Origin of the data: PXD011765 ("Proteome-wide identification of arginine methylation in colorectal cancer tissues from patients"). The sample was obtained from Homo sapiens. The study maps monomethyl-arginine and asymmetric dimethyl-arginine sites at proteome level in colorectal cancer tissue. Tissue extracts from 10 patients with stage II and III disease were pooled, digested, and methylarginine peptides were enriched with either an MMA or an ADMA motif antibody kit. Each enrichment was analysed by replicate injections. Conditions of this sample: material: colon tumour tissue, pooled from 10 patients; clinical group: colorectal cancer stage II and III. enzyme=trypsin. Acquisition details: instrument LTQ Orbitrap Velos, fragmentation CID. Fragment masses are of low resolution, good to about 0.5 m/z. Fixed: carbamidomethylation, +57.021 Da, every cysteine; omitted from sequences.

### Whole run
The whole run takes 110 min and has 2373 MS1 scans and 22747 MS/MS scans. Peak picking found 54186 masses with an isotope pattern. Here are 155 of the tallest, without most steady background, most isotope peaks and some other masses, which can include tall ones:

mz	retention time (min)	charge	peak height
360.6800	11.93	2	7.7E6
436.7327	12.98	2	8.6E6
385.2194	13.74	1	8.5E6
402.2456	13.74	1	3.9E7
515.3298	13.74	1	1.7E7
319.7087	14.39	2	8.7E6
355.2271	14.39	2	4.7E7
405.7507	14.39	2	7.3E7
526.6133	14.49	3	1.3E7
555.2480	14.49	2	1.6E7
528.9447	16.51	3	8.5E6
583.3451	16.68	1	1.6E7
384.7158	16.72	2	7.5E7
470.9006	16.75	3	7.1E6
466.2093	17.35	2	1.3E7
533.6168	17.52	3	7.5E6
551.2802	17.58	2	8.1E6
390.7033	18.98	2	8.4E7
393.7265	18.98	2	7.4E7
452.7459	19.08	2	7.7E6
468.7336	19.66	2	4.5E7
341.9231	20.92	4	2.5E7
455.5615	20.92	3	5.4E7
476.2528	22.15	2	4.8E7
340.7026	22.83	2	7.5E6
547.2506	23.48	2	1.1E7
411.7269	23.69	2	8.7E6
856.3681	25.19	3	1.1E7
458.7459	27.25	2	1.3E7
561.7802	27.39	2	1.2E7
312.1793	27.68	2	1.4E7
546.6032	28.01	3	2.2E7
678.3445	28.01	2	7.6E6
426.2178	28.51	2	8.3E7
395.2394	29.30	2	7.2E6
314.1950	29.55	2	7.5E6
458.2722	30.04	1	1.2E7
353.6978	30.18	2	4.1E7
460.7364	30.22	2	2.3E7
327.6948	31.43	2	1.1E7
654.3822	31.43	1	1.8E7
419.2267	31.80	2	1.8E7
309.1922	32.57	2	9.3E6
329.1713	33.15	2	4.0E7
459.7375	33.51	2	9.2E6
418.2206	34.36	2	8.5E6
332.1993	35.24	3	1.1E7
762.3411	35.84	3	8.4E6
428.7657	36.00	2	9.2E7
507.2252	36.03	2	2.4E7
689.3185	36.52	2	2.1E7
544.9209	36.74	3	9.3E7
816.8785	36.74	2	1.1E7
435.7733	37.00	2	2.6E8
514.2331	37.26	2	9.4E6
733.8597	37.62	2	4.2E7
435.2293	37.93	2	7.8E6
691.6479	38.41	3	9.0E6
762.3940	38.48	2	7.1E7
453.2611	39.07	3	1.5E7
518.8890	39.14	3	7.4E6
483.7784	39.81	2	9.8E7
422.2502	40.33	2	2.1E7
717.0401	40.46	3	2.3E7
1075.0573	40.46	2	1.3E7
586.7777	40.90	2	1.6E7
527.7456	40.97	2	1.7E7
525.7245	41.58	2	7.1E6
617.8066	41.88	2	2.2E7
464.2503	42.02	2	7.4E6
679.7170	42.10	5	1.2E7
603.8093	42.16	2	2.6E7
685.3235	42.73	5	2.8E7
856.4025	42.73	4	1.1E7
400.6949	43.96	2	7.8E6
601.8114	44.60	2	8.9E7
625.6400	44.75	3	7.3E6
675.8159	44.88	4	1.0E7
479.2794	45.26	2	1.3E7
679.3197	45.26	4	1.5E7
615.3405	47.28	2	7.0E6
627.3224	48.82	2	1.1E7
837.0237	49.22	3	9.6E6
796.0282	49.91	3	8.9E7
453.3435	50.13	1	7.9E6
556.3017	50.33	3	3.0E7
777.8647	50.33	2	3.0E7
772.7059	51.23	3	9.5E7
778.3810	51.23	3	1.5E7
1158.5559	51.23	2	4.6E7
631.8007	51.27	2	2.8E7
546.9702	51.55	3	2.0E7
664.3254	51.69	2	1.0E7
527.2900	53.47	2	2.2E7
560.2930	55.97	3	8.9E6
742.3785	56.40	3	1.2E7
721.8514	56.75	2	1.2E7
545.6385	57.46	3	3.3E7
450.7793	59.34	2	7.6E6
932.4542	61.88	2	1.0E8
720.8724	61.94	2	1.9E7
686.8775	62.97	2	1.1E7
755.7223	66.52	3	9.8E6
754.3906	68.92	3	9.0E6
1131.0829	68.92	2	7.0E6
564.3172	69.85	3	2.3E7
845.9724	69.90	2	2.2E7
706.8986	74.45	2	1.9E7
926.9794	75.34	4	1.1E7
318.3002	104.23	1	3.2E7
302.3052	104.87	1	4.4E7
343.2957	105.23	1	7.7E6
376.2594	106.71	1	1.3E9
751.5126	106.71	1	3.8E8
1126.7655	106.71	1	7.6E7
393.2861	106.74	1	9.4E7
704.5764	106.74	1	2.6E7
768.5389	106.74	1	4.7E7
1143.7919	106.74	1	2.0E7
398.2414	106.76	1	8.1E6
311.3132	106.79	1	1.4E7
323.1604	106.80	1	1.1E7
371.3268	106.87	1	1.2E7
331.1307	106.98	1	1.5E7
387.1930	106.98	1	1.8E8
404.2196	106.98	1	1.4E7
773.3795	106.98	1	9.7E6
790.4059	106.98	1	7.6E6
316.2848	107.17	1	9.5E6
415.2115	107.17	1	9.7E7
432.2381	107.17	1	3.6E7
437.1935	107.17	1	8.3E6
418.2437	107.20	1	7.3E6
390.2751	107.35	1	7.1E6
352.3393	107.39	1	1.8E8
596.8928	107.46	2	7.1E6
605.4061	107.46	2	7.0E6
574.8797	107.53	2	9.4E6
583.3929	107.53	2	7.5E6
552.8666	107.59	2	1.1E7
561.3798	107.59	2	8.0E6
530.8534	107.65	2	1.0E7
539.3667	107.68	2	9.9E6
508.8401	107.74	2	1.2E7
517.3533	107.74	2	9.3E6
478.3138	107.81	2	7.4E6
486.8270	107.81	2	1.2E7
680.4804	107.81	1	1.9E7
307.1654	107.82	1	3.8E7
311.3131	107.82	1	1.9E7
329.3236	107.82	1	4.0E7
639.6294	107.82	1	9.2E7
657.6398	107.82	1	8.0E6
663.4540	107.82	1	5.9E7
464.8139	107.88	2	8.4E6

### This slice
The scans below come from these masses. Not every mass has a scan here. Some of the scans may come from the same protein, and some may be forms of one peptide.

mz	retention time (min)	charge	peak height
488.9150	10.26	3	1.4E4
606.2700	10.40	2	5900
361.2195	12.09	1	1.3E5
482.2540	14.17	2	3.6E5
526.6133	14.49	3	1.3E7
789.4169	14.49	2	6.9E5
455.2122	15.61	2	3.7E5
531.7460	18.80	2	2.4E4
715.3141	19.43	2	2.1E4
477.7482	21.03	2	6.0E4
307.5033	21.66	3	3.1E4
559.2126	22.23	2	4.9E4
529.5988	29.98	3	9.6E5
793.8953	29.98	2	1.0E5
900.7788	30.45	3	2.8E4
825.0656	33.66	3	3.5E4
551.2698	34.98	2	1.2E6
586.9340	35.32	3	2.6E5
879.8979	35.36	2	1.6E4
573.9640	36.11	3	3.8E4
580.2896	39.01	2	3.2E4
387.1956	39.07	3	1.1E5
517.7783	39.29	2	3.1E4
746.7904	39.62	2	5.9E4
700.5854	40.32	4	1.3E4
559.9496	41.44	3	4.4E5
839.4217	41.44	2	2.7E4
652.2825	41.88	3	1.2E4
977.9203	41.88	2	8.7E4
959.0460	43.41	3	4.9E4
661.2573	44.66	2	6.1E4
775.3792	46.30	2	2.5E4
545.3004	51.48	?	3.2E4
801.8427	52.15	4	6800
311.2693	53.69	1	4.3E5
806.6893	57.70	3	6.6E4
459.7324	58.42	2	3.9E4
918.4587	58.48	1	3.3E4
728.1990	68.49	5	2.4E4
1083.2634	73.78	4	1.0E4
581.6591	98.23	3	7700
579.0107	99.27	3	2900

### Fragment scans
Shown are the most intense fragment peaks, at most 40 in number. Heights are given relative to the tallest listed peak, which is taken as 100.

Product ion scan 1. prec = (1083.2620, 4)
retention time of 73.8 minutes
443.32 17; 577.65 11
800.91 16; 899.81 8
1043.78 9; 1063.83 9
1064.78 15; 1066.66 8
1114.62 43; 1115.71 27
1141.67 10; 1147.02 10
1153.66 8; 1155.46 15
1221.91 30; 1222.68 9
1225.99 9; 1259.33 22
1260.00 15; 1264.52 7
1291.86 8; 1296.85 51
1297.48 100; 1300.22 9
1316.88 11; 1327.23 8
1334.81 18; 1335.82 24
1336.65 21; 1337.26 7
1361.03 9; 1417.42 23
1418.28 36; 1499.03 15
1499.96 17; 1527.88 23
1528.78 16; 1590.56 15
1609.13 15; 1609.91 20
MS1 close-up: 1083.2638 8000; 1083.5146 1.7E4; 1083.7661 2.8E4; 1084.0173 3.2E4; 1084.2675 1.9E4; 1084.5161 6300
Call: AAR(me)GGGAAEAAQQPSYVYSCDPYTLAYYGYPYNALIGPNR
Match confidence: toss-up
Protein: RNA-binding protein 47 (RBM47, A0AV96), if the peptide is right
Peak labels: 443.32 is y4; 577.65 is b13^2+; 1114.62 is y10; 1115.71 is y10 iso1; 1153.66 is b13; 1300.22 is b25^2+; 1316.88 is y12-H2O; 1334.81 is y12; 1335.82 is b26^2+; 1417.42 is b27^2+; 1499.03 is b28^2+; 1609.13 is b30^2+

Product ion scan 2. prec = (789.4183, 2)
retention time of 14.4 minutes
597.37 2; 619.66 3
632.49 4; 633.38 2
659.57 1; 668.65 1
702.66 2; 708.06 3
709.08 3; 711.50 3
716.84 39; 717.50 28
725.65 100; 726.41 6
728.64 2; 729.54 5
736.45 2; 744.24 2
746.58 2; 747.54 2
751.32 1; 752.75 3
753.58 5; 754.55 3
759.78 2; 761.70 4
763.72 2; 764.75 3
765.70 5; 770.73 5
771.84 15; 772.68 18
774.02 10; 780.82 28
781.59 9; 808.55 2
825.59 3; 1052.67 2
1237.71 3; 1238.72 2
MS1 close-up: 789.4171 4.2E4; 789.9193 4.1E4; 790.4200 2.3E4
Call: (ac)-AGR(me)GGAARPNGPAAGNK
Match confidence: very likely
Protein: Ras-related protein Rab-5C (RAB5C, P51148)
Peak labels: 619.66 is y14^2+; 711.50 is y8-NH3; 716.84 is b16^2+; 736.45 is b8-NH3; 753.58 is b8; 754.55 is b8 iso1; 780.82 is precursor-H2O^2+; 825.59 is y9; 1237.71 is y14; 1238.72 is y14 iso1

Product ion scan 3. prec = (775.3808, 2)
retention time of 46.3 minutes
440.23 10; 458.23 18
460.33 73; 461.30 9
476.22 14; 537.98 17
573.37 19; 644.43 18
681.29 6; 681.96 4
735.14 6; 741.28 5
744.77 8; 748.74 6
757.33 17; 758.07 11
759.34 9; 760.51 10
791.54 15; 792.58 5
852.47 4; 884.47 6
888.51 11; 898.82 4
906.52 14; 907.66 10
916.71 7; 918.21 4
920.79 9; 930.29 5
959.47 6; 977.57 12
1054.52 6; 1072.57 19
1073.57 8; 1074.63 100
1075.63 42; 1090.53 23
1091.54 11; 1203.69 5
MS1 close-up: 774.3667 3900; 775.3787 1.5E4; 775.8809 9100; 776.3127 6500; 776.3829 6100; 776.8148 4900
Call: TSGTEPADFALPSSR(me)
Match confidence: near certain
Protein: TP53-binding protein 1 (TP53BP1, Q12888)
Peak labels: 458.23 is b5-H2O; 460.33 is y4; 461.30 is y4 iso1; 476.22 is b5; 537.98 is y10^2+; 573.37 is y5 or b6; 644.43 is y6; 741.28 is b8-H2O; 759.34 is b8; 791.54 is y7; 792.58 is y7 iso1; 888.51 is y8-H2O or b9-H2O; 906.52 is y8; 907.66 is y8 iso1; 977.57 is y9; 1072.57 is b11-H2O; 1073.57 is b11-H2O iso1; 1074.63 is y10; 1075.63 is y10 iso1; 1090.53 is b11; 1091.54 is b11 iso1; 1203.69 is y11

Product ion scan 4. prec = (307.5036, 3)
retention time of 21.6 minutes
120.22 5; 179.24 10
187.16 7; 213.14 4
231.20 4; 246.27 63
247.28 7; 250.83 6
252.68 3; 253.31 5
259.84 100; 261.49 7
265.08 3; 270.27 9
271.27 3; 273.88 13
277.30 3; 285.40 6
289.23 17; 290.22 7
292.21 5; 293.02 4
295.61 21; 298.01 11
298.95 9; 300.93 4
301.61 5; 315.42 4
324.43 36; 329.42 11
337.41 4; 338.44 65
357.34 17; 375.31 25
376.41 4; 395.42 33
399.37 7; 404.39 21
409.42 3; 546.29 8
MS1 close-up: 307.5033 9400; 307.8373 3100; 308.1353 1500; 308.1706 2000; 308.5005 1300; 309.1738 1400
Call: LREFEGR(me)
Match confidence: near certain
Protein: pre-mRNA 3' end processing protein WDR33 (WDR33, Q9C0J8)
Peak labels: 120.22 is Imm-F; 246.27 is y2; 270.27 is b2; 273.88 is b4^2+; 329.42 is b5-H2O^2+; 338.44 is b5^2+; 357.34 is y3-H2O; 375.31 is y3; 376.41 is y3 iso1; 395.42 is y6-H2O^2+; 399.37 is b3; 404.39 is y6^2+; 546.29 is b4

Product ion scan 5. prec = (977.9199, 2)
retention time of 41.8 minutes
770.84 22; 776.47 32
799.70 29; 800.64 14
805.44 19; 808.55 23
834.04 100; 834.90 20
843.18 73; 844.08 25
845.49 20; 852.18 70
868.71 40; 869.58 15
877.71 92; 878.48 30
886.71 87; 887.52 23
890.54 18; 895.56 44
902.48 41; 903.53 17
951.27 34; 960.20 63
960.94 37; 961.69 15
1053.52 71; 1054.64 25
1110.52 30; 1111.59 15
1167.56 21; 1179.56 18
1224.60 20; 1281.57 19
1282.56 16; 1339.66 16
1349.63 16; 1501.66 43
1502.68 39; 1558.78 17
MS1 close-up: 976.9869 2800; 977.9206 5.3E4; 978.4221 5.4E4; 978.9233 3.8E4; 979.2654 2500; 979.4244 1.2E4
Call: SNSGPYR(me)GGYGGGGGYGGSSF
Match confidence: near certain
Protein: Heterogeneous nuclear ribonucleoprotein A0 (HNRNPA0, Q13151)
Peak labels: 776.47 is b7; 805.44 is a8 or y17^2+; 808.55 is b18^2+; 834.04 is y18^2+; 845.49 is y10; 877.71 is y19^2+; 890.54 is b9; 895.56 is b20^2+; 902.48 is y11; 903.53 is y11 iso1; 1053.52 is b10; 1054.64 is b10 iso1; 1110.52 is b11; 1111.59 is b11 iso1; 1167.56 is b12; 1179.56 is y14; 1224.60 is b13; 1281.57 is b14; 1282.56 is b14 iso1; 1349.63 is y15; 1501.66 is b16; 1502.68 is b16 iso1; 1558.78 is b17

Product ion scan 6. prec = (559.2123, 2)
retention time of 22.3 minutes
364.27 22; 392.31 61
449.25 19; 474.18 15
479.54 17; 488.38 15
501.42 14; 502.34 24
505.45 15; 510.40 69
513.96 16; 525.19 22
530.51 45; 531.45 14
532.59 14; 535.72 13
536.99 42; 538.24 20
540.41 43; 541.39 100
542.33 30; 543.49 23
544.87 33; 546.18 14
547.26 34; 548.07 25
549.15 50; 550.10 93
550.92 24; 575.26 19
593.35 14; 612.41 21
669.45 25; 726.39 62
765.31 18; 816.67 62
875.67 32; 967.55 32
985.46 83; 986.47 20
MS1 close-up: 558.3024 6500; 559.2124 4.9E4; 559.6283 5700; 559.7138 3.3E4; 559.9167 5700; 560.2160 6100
Call: GGGGYGGSGDGYN
Match confidence: near certain
Protein: Heterogeneous nuclear ribonucleoprotein A1 (HNRNPA1, P09651) (or a close relative)
Peak labels: 364.27 is a5; 392.31 is b5; 449.25 is b6; 488.38 is b7-H2O; 525.19 is y5; 550.10 is precursor-H2O^2+; 575.26 is b8-H2O; 593.35 is b8; 612.41 is y6; 669.45 is y7; 726.39 is y8; 765.31 is b10; 985.46 is b12

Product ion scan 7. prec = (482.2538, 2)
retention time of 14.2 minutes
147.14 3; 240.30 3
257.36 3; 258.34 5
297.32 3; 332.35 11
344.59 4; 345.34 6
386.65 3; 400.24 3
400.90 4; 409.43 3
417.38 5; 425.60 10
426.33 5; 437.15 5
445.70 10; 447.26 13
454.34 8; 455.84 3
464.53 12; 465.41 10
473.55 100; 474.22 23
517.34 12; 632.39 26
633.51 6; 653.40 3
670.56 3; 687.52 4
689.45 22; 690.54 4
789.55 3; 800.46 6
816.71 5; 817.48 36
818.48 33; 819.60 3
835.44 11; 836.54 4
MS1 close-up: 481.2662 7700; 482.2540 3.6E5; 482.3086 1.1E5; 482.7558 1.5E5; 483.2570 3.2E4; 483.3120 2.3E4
Call: (ac)-AYR(me)GQGQK
Match confidence: near certain
Protein: Small nuclear ribonucleoprotein E (SNRPE, P62304)
Peak labels: 147.14 is y1; 332.35 is y3; 447.26 is b3; 473.55 is precursor-H2O^2+; 474.22 is precursor-NH3^2+; 517.34 is y5; 632.39 is b5; 633.51 is b5 iso1; 687.52 is y6; 689.45 is b6; 690.54 is b6 iso1; 789.55 is a7; 800.46 is b7-NH3; 817.48 is b7

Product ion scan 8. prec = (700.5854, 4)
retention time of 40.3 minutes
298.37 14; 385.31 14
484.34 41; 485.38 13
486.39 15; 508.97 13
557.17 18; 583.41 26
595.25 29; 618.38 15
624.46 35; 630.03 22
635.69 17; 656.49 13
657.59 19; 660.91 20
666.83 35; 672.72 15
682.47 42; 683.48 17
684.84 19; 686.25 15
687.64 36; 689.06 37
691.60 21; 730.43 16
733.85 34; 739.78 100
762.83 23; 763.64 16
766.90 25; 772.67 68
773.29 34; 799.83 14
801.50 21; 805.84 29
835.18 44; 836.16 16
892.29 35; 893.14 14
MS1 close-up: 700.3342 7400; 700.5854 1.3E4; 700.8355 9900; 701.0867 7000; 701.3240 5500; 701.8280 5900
Call: none found

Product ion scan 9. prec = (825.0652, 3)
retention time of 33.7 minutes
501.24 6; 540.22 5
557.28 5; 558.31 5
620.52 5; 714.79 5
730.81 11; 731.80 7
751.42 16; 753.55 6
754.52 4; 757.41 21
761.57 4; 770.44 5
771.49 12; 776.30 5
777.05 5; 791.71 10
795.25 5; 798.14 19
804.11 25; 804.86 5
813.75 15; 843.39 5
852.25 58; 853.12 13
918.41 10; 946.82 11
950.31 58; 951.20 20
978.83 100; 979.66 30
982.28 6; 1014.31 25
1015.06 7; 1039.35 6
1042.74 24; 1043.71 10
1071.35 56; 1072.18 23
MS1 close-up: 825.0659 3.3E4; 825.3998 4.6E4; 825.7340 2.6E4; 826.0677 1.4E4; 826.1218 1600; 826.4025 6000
Call: FGQGGAGPVGGQGPR(me)GM(ox)GPGTPAGYGR
Match confidence: very likely
Protein: Splicing factor, proline- and glutamine-rich (SFPQ, P23246)
Peak labels: 501.24 is b6-NH3; 540.22 is y11^2+; 557.28 is b7-H2O; 558.31 is b7-NH3; 730.81 is y15^2+; 757.41 is y25^3+; 771.49 is b17^2+ or b9; 852.25 is y18^2+; 918.41 is b21-H2O^2+; 950.31 is y20^2+; 978.83 is y21^2+; 1014.31 is y22^2+; 1042.74 is y23^2+; 1071.35 is y24^2+

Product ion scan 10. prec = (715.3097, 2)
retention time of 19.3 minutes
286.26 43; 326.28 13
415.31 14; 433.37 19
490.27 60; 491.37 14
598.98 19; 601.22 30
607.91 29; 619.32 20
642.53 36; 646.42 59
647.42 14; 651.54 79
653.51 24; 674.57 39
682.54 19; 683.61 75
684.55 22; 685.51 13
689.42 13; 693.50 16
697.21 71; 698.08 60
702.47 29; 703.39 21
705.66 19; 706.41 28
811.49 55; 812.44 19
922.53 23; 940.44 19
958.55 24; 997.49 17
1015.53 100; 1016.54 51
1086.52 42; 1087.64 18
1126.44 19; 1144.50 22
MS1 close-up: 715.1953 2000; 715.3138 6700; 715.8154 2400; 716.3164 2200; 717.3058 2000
Call: GASQAGM(ox)TGYGM(ox)PR(me)
Match confidence: very likely
Protein: Transgelin-2 (TAGLN2, P37802) (or a close relative)
Peak labels: 286.26 is y2; 326.28 is b4-H2O; 415.31 is b5 or y3-H2O; 433.37 is y3; 490.27 is y4; 491.37 is y4 iso1; 598.98 is y11-H2O^2+; 607.91 is y11^2+; 619.32 is b7; 651.54 is y12^2+; 653.51 is y5; 706.41 is precursor-H2O^2+; 811.49 is y7; 812.44 is y7 iso1; 922.53 is b10-H2O; 940.44 is b10; 958.55 is y8; 997.49 is b11; 1015.53 is y9; 1016.54 is y9 iso1; 1086.52 is y10; 1087.64 is y10 iso1; 1126.44 is b12-H2O; 1144.50 is b12

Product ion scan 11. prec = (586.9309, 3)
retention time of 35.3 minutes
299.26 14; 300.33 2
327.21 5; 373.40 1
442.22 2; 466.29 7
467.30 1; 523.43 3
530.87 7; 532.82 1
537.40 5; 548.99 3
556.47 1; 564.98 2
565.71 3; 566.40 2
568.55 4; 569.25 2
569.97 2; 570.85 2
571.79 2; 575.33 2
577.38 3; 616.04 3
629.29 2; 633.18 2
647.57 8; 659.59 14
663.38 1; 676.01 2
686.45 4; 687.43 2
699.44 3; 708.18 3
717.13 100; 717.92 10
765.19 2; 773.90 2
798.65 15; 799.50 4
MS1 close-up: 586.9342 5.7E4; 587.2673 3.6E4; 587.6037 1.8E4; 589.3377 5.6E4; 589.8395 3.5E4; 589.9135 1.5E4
Call: YYDSR(me)PGGYGYGYGR(me)
Match confidence: very likely
Protein: RNA-binding protein 3 (RBM3, P98179)
Peak labels: 299.26 is a2; 327.21 is b2; 442.22 is b3; 466.29 is y4; 467.30 is y4 iso1; 530.87 is y10^2+; 537.40 is b9^2+; 565.71 is b10^2+; 616.04 is y11^2+; 647.57 is b11^2+; 659.59 is y12^2+; 686.45 is y6; 687.43 is y6 iso1; 699.44 is b5; 717.13 is y13^2+; 798.65 is y14^2+

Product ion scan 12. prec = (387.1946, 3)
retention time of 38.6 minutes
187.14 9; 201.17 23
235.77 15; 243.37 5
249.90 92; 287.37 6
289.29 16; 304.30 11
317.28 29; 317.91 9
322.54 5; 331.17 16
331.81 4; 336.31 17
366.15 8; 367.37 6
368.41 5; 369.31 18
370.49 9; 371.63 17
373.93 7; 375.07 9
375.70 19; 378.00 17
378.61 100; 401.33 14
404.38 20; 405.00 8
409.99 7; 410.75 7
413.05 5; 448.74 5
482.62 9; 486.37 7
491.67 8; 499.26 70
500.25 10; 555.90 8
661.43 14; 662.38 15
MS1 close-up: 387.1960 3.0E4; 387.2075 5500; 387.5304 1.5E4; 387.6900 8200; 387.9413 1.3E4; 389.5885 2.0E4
Call: RFPPYYM(ox)R(me)
Match confidence: near certain
Protein: Y-box-binding protein 1 (YBX1, P67809)
Peak labels: 201.17 is b3^2+; 249.90 is b4^2+; 304.30 is b2; 331.17 is b5^2+; 336.31 is y2; 401.33 is b3; 486.37 is b7^2+; 499.26 is y3; 500.25 is y3 iso1; 661.43 is b5; 662.38 is y4

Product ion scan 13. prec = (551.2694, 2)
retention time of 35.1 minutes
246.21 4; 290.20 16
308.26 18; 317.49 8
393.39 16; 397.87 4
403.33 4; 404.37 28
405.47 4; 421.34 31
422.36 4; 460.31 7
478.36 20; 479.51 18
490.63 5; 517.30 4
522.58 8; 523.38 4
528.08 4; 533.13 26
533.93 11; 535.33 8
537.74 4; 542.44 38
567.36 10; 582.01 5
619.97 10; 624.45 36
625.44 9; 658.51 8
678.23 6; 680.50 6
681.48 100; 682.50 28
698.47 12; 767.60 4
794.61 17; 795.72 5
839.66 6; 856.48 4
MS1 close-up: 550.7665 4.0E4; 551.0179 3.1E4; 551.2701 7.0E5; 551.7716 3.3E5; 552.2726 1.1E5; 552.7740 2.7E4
Call: GSYLGGYSAGR(me)
Match confidence: near certain
Protein: RNA-binding protein 47 (RBM47, A0AV96)
Peak labels: 246.21 is y2; 290.20 is b3-H2O; 308.26 is b3; 393.39 is a4; 397.87 is y8^2+; 403.33 is b4-H2O; 404.37 is y4; 405.47 is y4 iso1; 421.34 is b4; 422.36 is b4 iso1; 460.31 is b5-H2O; 478.36 is b5; 517.30 is b6-H2O; 535.33 is b6; 542.44 is precursor-H2O^2+; 567.36 is y5; 624.45 is y6; 625.44 is y6 iso1; 680.50 is b7-H2O; 681.48 is y7; 682.50 is y7 iso1; 698.47 is b7; 767.60 is b8-H2O; 794.61 is y8; 795.72 is y8 iso1; 856.48 is b9

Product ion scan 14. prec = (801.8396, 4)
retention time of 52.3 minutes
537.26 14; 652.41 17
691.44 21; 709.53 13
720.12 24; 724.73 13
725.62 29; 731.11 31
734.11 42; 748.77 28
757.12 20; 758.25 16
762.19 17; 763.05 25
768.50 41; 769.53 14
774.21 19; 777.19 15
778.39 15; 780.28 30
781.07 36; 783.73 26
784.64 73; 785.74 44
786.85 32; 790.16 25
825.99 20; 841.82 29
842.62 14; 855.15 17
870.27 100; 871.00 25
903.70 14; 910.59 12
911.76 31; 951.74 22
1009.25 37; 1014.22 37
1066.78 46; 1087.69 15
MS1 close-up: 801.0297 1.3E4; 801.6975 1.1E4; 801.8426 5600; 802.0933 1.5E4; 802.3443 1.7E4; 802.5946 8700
Call: R(me)GAYGGGYGGYDDYGGYNDGYGFGSDR(me)FGR
Match confidence: long shot
Protein: Heterogeneous nuclear ribonucleoprotein H2 (HNRNPH2, P55795), if the peptide is right
Peak labels: 537.26 is b11^2+; 652.41 is b13^2+; 734.11 is b14^2+; 762.19 is b15^2+; 778.39 is b8-H2O; 841.82 is y15^2+; 870.27 is y16^2+; 910.59 is b10; 951.74 is y17^2+; 1009.25 is y18^2+; 1066.78 is y19^2+

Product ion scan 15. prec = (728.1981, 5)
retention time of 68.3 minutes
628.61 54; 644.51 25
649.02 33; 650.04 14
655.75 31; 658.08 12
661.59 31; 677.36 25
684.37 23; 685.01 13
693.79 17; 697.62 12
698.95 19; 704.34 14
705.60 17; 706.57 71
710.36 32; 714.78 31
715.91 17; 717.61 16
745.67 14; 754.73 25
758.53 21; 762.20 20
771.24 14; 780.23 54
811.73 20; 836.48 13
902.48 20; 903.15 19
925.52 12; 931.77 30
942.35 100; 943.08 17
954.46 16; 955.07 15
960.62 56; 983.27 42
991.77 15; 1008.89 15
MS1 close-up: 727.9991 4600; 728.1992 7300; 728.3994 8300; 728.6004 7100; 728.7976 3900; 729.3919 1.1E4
Call: no reliable match

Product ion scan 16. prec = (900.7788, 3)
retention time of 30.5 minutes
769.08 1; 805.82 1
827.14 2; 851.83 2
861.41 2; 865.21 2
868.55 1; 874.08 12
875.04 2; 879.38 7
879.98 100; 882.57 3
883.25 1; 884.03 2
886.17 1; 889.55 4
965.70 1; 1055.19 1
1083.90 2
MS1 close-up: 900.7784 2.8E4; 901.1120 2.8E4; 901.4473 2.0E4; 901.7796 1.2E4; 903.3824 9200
Call: not identified

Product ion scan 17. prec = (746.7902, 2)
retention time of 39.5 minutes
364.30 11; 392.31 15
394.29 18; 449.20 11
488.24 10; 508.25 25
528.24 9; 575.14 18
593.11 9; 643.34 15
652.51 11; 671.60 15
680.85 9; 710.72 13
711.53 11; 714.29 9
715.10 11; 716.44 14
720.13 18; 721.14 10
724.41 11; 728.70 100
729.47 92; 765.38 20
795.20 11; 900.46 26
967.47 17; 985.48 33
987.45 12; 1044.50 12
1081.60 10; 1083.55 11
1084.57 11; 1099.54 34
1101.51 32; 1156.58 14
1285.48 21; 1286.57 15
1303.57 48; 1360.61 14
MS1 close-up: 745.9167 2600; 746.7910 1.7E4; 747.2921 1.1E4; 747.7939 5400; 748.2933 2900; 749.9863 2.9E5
Against scan 6, the neutral mass is about 375.16 Da heavier. The peaks in common include scan 6's b5, b6, b10 and b12. Shifted by that mass: scan 6's y5 to 900.46 (y9 here), y6 to 987.45 (y10 here), y7 to 1044.50 (y11 here), y8 to 1101.51 (y12 here).
Call: GGGGYGGSGDGYNGFGN
Match confidence: near certain
Protein: Heterogeneous nuclear ribonucleoprotein A1 (HNRNPA1, P09651) (or a close relative)
Peak labels: 364.30 is a5; 392.31 is b5; 394.29 is y4; 449.20 is b6; 488.24 is b7-H2O; 508.25 is y5; 765.38 is b10; 900.46 is y9; 967.47 is b12-H2O; 985.48 is b12; 987.45 is y10; 1044.50 is y11; 1081.60 is b13-H2O; 1083.55 is y12-H2O; 1099.54 is b13; 1101.51 is y12; 1156.58 is b14; 1303.57 is b15; 1360.61 is b16

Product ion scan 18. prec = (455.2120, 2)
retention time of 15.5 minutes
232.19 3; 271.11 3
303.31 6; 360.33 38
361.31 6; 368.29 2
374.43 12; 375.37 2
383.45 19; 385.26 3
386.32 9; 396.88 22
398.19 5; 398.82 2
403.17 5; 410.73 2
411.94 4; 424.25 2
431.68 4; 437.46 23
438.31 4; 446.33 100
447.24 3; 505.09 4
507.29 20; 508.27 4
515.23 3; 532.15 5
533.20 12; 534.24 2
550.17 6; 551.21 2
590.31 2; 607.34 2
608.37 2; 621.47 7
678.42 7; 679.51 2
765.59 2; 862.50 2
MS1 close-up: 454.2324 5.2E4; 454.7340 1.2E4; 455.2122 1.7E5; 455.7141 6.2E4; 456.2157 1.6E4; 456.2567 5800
Call: SGSGNFGGGR(me)
Match confidence: near certain
Protein: Heterogeneous nuclear ribonucleoprotein A1 (HNRNPA1, P09651) (or a close relative)
Peak labels: 232.19 is b3; 271.11 is b4-H2O; 303.31 is y3; 360.33 is y4; 361.31 is y4 iso1; 374.43 is y8-H2O^2+; 383.45 is y8^2+; 385.26 is b5-H2O; 386.32 is b5-NH3; 403.17 is b5; 411.94 is y9^2+; 446.33 is precursor-H2O^2+; 507.29 is y5; 508.27 is y5 iso1; 532.15 is b6-H2O; 533.20 is b6-NH3; 534.24 is b6-NH3 iso1; 550.17 is b6; 551.21 is b6 iso1; 590.31 is b7-NH3; 607.34 is b7; 621.47 is y6; 678.42 is y7; 679.51 is y7 iso1

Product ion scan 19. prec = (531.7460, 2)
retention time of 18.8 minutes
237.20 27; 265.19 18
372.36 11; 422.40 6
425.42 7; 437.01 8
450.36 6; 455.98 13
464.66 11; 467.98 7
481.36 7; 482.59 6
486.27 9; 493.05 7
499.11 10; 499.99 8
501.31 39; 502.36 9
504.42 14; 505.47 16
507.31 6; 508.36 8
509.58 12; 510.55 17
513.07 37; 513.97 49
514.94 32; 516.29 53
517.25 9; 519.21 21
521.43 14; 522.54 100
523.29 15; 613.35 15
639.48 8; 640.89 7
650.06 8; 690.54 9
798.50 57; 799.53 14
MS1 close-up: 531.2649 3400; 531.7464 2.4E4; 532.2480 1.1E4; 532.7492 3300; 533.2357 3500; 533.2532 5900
Call: TYGQSTYSR
Match confidence: very likely
Protein: 26S proteasome regulatory subunit 7 (PSMC2, P35998)
Peak labels: 237.20 is a2; 265.19 is b2; 422.40 is a4; 425.42 is y3; 450.36 is b4; 481.36 is y8^2+; 508.36 is y4-H2O; 519.21 is b5-H2O; 522.54 is precursor-H2O^2+; 613.35 is y5; 798.50 is y7; 799.53 is y7 iso1

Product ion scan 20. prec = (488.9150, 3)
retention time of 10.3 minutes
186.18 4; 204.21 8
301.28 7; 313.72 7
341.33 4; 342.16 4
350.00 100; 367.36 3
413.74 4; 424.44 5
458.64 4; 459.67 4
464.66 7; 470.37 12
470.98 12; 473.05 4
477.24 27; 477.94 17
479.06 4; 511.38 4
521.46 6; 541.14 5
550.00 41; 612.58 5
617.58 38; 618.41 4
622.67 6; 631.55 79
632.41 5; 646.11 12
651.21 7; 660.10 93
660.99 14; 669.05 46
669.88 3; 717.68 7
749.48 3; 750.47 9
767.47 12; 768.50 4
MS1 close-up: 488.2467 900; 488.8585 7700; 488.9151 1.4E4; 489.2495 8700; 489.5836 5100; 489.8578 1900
Call: AR(me)GR(me)GGDQQSGYGK
Match confidence: very likely
Protein: Isoform 3 of Heterogeneous nuclear ribonucleoprotein D0 (HNRNPD, Q14103-3)
Peak labels: 186.18 is y2-H2O; 204.21 is y2; 350.00 is b7^2+; 413.74 is b8^2+; 470.37 is y9^2+; 477.94 is b9^2+; 511.38 is y5; 521.46 is b10^2+; 550.00 is b11^2+; 612.58 is y12^2+; 631.55 is b12^2+; 660.10 is b13^2+; 750.47 is y7-NH3; 767.47 is y7; 768.50 is y7 iso1

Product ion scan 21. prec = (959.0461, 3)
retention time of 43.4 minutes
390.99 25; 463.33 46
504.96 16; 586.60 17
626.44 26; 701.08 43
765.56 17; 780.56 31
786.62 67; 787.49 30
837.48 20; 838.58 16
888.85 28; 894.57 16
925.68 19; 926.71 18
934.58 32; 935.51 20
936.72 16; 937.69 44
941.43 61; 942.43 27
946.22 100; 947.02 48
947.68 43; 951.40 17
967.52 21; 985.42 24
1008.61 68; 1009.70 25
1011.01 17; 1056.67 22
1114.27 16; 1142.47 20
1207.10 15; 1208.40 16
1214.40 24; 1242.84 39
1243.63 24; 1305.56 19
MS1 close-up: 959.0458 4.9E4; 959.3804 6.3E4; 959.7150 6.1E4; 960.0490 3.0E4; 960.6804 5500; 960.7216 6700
Call: GGGGYGGSGDGYNGFGN(deam)DGGYGGGGPGYSGGSR
Match confidence: toss-up
Other candidates: GGGGYGGSGDGYN(deam)GFGNDGGYGGGGPGYSGGSR (toss-up)
Same sequence; the site is what is uncertain.
Protein: Heterogeneous nuclear ribonucleoprotein A1 (HNRNPA1, P09651)
Peak labels for the first candidate: 390.99 is y8^2+; 463.33 is y5; 504.96 is y12^2+; 586.60 is y13^2+; 626.44 is y6; 701.08 is y16^2+; 780.56 is y8; 837.48 is y9; 888.85 is y20^2+; 894.57 is y10; 925.68 is b21-H2O^2+; 934.58 is b21^2+; 946.22 is y21^2+; 951.40 is y11; 967.52 is b12-H2O; 985.42 is b12; 1008.61 is y12; 1009.70 is y12 iso1; 1011.01 is b24-H2O^2+; 1207.10 is b28^2+; 1214.40 is y27^2+; 1242.84 is y28^2+

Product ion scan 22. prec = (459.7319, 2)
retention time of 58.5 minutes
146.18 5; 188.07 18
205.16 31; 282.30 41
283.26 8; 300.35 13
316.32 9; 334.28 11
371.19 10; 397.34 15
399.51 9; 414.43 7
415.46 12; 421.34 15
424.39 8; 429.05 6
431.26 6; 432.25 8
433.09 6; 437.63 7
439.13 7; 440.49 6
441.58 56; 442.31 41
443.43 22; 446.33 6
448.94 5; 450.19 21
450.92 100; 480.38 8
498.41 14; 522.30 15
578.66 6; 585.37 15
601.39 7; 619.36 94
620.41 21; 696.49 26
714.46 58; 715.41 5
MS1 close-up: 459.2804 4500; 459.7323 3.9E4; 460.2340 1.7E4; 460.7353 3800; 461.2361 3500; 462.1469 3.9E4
Call: LSVPTSEW
Match confidence: near certain
Peak labels: 205.16 is y1; 282.30 is b3-H2O; 300.35 is b3; 334.28 is y2; 397.34 is b4; 421.34 is y3; 450.92 is precursor-H2O^2+; 480.38 is b5-H2O; 498.41 is b5; 522.30 is y4; 585.37 is b6; 601.39 is y5-H2O; 619.36 is y5; 620.41 is y5 iso1; 696.49 is b7-H2O; 714.46 is b7; 715.41 is b7 iso1

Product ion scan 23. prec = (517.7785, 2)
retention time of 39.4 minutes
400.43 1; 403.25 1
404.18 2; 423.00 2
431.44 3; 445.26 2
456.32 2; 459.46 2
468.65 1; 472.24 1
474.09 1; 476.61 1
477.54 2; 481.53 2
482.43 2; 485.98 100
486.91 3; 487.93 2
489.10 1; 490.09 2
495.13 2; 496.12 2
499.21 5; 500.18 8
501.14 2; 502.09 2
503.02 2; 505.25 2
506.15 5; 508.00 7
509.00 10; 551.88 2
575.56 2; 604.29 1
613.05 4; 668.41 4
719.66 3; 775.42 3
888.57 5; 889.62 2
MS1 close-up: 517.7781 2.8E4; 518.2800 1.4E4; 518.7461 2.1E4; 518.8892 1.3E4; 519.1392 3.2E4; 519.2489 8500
Call: (ac)-M(ox)MLR(me)GNLK
Match confidence: likely
Other candidates: (ac)-MM(ox)LR(me)GNLK (long shot)
Same sequence; the site is what is uncertain.
Protein: Paraspeckle component 1 (PSPC1, Q8WXF1)
Peak labels for the first candidate: 431.44 is y4; 509.00 is precursor-H2O^2+; 775.42 is b6; 888.57 is b7; 889.62 is b7 iso1

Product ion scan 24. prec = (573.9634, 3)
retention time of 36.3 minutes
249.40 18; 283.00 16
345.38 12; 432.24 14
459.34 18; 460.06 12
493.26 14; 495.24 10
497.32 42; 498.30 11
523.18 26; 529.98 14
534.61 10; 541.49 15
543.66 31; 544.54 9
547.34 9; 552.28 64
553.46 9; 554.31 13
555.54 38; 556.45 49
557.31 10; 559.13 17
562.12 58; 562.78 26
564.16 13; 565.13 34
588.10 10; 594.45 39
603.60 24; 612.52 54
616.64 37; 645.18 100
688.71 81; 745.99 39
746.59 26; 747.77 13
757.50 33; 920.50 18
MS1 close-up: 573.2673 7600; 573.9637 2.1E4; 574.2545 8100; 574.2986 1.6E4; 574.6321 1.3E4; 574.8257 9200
Call: DNDSGGSR(me)PPLLPPGGR(me)
Match confidence: very likely
Protein: WAS/WASL-interacting protein family member 1 (WIPF1, O43516)
Peak labels: 249.40 is y5^2+; 432.24 is b4; 459.34 is y9^2+ or y14^3+; 497.32 is y5; 498.30 is y5 iso1; 555.54 is b11^2+; 588.10 is y11^2+; 612.52 is b12^2+; 616.64 is y12^2+; 645.18 is y13^2+; 688.71 is y14^2+; 745.99 is y15^2+; 757.50 is b16-H2O^2+

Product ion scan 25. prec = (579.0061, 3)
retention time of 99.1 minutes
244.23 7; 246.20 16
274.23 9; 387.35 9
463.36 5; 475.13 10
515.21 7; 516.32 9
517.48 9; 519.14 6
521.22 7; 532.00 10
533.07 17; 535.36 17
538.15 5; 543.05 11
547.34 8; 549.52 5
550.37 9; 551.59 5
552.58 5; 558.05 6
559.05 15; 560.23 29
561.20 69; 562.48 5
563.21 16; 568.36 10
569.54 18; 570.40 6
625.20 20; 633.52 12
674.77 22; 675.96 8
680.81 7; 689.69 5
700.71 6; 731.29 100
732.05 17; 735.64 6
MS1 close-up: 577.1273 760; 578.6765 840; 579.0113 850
Call: CILVITWIQHLIPK at M+1
Match confidence: toss-up
Other candidates: CILVITWIQ(deam)HLIPK (long shot)
The 1 Da shift has two readings: isotope or deamidation.
Protein: Proteasome activator complex subunit 2 (PSME2, Q9UL46), if the peptide is right
Peak labels for the first candidate: 244.23 is y2; 246.20 is a2; 274.23 is b2; 387.35 is b3; 568.36 is y9^2+; 625.20 is y10^2+; 674.77 is y11^2+; 731.29 is y12^2+; 735.64 is y6

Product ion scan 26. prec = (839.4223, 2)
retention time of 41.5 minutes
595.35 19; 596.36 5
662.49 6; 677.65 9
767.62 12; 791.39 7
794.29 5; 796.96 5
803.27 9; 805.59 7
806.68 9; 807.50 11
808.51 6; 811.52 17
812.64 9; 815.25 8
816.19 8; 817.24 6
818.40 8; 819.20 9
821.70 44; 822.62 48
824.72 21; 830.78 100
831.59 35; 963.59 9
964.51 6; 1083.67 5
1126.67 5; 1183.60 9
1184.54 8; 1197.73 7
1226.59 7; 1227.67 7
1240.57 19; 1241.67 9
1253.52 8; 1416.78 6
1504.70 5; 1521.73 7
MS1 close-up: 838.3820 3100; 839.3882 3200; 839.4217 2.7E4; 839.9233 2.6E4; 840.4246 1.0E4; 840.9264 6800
Call: GSYLGGYSAGR(me)GIYSR
Match confidence: very likely
Protein: RNA-binding protein 47 (RBM47, A0AV96)
Peak labels: 595.35 is y5; 596.36 is y5 iso1; 767.62 is y14^2+; 805.59 is y7-NH3; 822.62 is y7; 830.78 is precursor-H2O^2+; 963.59 is y9-NH3; 964.51 is y9-NH3 iso1; 1083.67 is b11; 1126.67 is y10-NH3; 1183.60 is y11-NH3; 1184.54 is y11-NH3 iso1; 1240.57 is y12-NH3; 1241.67 is y12-NH3 iso1; 1253.52 is b13; 1416.78 is b14

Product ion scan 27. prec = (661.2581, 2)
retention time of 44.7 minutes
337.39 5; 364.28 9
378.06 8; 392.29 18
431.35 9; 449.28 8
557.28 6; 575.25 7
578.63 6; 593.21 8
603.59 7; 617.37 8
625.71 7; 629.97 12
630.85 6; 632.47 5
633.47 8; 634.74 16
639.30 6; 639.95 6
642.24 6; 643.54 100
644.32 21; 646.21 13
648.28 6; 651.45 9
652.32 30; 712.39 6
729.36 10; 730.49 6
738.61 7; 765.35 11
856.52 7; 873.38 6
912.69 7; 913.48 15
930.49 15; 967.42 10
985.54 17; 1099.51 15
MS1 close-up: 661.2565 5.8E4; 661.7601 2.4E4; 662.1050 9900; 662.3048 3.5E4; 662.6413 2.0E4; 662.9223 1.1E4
Relative to scan 17, this peptide measures about 171.06 Da lighter. The peaks in common include that scan's b5, b6, b10, b12 and b13. Moved by the same mass: scan 17's y5 to 337.39 (y3 here), y9 to 729.36 (y7 here), y11 to 873.38 (y9 here), y12 to 930.49 (y10 here).
Call: GGGGYGGSGDGYNGF
Match confidence: very likely
Protein: Heterogeneous nuclear ribonucleoprotein A1 (HNRNPA1, P09651) (or a close relative)
Peak labels: 337.39 is y3; 364.28 is a5; 392.29 is b5; 431.35 is b6-H2O; 449.28 is b6; 557.28 is y5; 575.25 is b8-H2O; 593.21 is b8; 632.47 is b9-H2O; 652.32 is precursor-H2O^2+; 712.39 is y7-NH3; 729.36 is y7; 730.49 is y7 iso1; 765.35 is b10; 856.52 is y9-NH3; 873.38 is y9; 913.48 is y10-NH3; 930.49 is y10; 967.42 is b12-H2O; 985.54 is b12; 1099.51 is b13

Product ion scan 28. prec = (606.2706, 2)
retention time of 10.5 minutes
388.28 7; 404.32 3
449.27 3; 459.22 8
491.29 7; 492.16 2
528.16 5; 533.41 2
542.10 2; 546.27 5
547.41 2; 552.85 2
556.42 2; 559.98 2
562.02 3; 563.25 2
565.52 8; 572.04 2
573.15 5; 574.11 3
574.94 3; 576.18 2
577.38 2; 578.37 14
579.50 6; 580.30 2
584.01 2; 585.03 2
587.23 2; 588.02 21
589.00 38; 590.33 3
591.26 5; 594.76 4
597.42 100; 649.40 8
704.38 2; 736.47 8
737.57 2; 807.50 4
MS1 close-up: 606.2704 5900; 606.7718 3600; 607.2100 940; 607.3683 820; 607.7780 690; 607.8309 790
Call: QEM(ox)ASASSSQR(me)
Match confidence: near certain
Protein: Heterogeneous nuclear ribonucleoprotein A1 (HNRNPA1, P09651) (or a close relative)
Peak labels: 388.28 is b3-NH3; 404.32 is y3; 459.22 is b4-NH3; 491.29 is y4; 492.16 is y4 iso1; 546.27 is b5-NH3; 547.41 is b5-NH3 iso1; 578.37 is y5; 579.50 is y5 iso1; 597.42 is precursor-H2O^2+; 649.40 is y6; 736.47 is y7; 737.57 is y7 iso1; 807.50 is y8

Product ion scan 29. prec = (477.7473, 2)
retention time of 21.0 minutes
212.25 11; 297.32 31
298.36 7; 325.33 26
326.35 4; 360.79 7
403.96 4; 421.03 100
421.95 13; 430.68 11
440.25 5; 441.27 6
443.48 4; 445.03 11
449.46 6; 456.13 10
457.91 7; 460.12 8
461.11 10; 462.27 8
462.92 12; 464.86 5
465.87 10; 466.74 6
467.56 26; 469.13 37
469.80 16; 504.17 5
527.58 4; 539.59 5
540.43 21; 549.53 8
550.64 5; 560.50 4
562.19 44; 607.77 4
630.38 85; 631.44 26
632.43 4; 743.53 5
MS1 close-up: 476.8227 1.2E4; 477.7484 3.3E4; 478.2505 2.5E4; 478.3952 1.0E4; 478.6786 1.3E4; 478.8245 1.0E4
Call: GGPLPQEEK
Match confidence: near certain
Protein: pre-mRNA 3' end processing protein WDR33 (WDR33, Q9C0J8)
Peak labels: 212.25 is b3; 325.33 is b4; 421.03 is y7^2+; 449.46 is y8^2+; 469.13 is precursor-H2O^2+; 630.38 is y5; 631.44 is y5 iso1; 743.53 is y6

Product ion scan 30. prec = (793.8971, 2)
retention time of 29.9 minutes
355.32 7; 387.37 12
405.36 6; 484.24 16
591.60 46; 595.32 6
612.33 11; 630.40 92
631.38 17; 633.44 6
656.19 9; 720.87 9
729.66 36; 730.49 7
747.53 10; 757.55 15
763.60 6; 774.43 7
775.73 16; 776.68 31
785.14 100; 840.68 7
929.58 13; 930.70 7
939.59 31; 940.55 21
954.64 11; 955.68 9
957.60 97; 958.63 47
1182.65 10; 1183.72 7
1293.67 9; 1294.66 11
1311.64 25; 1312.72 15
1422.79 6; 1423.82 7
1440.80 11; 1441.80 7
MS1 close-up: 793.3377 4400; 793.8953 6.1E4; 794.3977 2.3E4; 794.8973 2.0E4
Call: EFEGR(me)GGPLPQEEK
Match confidence: near certain
Protein: pre-mRNA 3' end processing protein WDR33 (WDR33, Q9C0J8)
Peak labels: 387.37 is y3-H2O; 405.36 is y3; 591.60 is y11^2+; 612.33 is y5-H2O; 630.40 is y5; 631.38 is y5 iso1; 633.44 is b5; 656.19 is y12^2+; 729.66 is y13^2+; 747.53 is b7; 785.14 is precursor-H2O^2+; 840.68 is y7; 929.58 is a9; 939.59 is b9-H2O; 954.64 is y9; 955.68 is y9 iso1; 957.60 is b9; 958.63 is b9 iso1; 1182.65 is b11; 1183.72 is b11 iso1; 1293.67 is b12-H2O or y12-NH3; 1294.66 is b12-NH3; 1311.64 is b12; 1312.72 is b12 iso1; 1422.79 is b13-H2O; 1423.82 is b13-NH3; 1440.80 is b13; 1441.80 is b13 iso1

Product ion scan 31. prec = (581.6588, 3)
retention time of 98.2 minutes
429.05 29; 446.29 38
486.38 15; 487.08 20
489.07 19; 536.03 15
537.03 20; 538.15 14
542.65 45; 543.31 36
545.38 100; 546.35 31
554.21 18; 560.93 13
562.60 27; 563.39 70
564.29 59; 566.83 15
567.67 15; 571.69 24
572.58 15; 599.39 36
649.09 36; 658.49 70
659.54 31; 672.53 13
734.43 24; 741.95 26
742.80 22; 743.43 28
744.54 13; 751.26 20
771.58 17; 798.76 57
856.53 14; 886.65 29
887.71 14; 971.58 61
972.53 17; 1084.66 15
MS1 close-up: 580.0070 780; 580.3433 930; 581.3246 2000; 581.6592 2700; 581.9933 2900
Call: no peptide assigned

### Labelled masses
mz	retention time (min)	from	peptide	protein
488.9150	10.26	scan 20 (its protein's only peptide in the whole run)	AR(me)GR(me)GGDQQSGYGK	HNRNPD (rests on one peptide)
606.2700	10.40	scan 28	QEM(ox)ASASSSQR(me)	HNRNPA1 (or a close relative)
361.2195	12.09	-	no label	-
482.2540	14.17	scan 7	(ac)-AYR(me)GQGQK	SNRPE
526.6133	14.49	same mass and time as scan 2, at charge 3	(ac)-AGR(me)GGAARPNGPAAGNK	RAB5C
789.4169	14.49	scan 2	(ac)-AGR(me)GGAARPNGPAAGNK	RAB5C
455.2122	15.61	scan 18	SGSGNFGGGR(me)	HNRNPA1 (or a close relative)
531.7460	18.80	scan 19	TYGQSTYSR	PSMC2
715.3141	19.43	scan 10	GASQAGM(ox)TGYGM(ox)PR(me)	TAGLN2 (or a close relative)
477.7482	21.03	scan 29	GGPLPQEEK	WDR33
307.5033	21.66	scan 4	LREFEGR(me)	WDR33
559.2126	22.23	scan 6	GGGGYGGSGDGYN	HNRNPA1 (or a close relative)
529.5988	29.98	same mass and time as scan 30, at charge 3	EFEGR(me)GGPLPQEEK	WDR33
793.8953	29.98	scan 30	EFEGR(me)GGPLPQEEK	WDR33
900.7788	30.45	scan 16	no label	-
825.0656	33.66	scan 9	FGQGGAGPVGGQGPR(me)GM(ox)GPGTPAGYGR	SFPQ
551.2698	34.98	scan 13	GSYLGGYSAGR(me)	RBM47
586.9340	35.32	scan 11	YYDSR(me)PGGYGYGYGR(me)	RBM3
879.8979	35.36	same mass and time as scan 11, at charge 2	YYDSR(me)PGGYGYGYGR(me)	RBM3
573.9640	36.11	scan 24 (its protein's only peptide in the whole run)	DNDSGGSR(me)PPLLPPGGR(me)	WIPF1 (rests on one peptide)
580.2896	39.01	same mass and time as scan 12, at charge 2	RFPPYYM(ox)R(me)	YBX1
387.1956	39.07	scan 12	RFPPYYM(ox)R(me)	YBX1
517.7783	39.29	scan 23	(ac)-M(ox)MLR(me)GNLK (site uncertain)	PSPC1
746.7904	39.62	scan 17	GGGGYGGSGDGYNGFGN	HNRNPA1 (or a close relative)
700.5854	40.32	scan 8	no label	-
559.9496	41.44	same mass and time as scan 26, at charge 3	GSYLGGYSAGR(me)GIYSR	RBM47
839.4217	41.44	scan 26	GSYLGGYSAGR(me)GIYSR	RBM47
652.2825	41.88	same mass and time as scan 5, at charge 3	SNSGPYR(me)GGYGGGGGYGGSSF	HNRNPA0
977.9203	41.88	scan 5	SNSGPYR(me)GGYGGGGGYGGSSF	HNRNPA0
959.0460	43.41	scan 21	GGGGYGGSGDGYNGFGN(deam)DGGYGGGGPGYSGGSR (site uncertain)	HNRNPA1
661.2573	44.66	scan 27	GGGGYGGSGDGYNGF	HNRNPA1 (or a close relative)
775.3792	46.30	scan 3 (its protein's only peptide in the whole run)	TSGTEPADFALPSSR(me)	TP53BP1 (rests on one peptide)
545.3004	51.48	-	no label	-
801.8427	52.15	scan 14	R(me)GAYGGGYGGYDDYGGYNDGYGFGSDR(me)FGR (only a guess)	HNRNPH2, if the peptide is right
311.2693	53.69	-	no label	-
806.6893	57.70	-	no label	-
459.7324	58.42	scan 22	LSVPTSEW	-
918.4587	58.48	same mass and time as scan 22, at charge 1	LSVPTSEW	-
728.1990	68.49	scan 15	no label	-
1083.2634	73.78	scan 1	AAR(me)GGGAAEAAQQPSYVYSCDPYTLAYYGYPYNALIGPNR (uncertain)	RBM47, if the peptide is right
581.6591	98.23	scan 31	no label	-
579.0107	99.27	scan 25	CILVITWIQHLIPK at M+1 (only a guess)	PSME2, if the peptide is right

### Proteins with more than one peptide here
- Scans 4, 29 and 30: 3 peptides of pre-mRNA 3' end processing protein WDR33 (WDR33, Q9C0J8). These scans cover residues 1029-1044 of its 1336 residues.
- Scans 6, 17, 18, 21, 27 and 28: 6 peptides of Heterogeneous nuclear ribonucleoprotein A1 (HNRNPA1, P09651). These scans cover residues 184-194, 197-206 and 233-265 of its 372 residues. 5 of the peptides could also come from a close relative.
- Scans 13 and 26: 2 peptides of RNA-binding protein 47 (RBM47, A0AV96). These scans cover residues 395-410 of its 593 residues. Scan 1 may belong here too.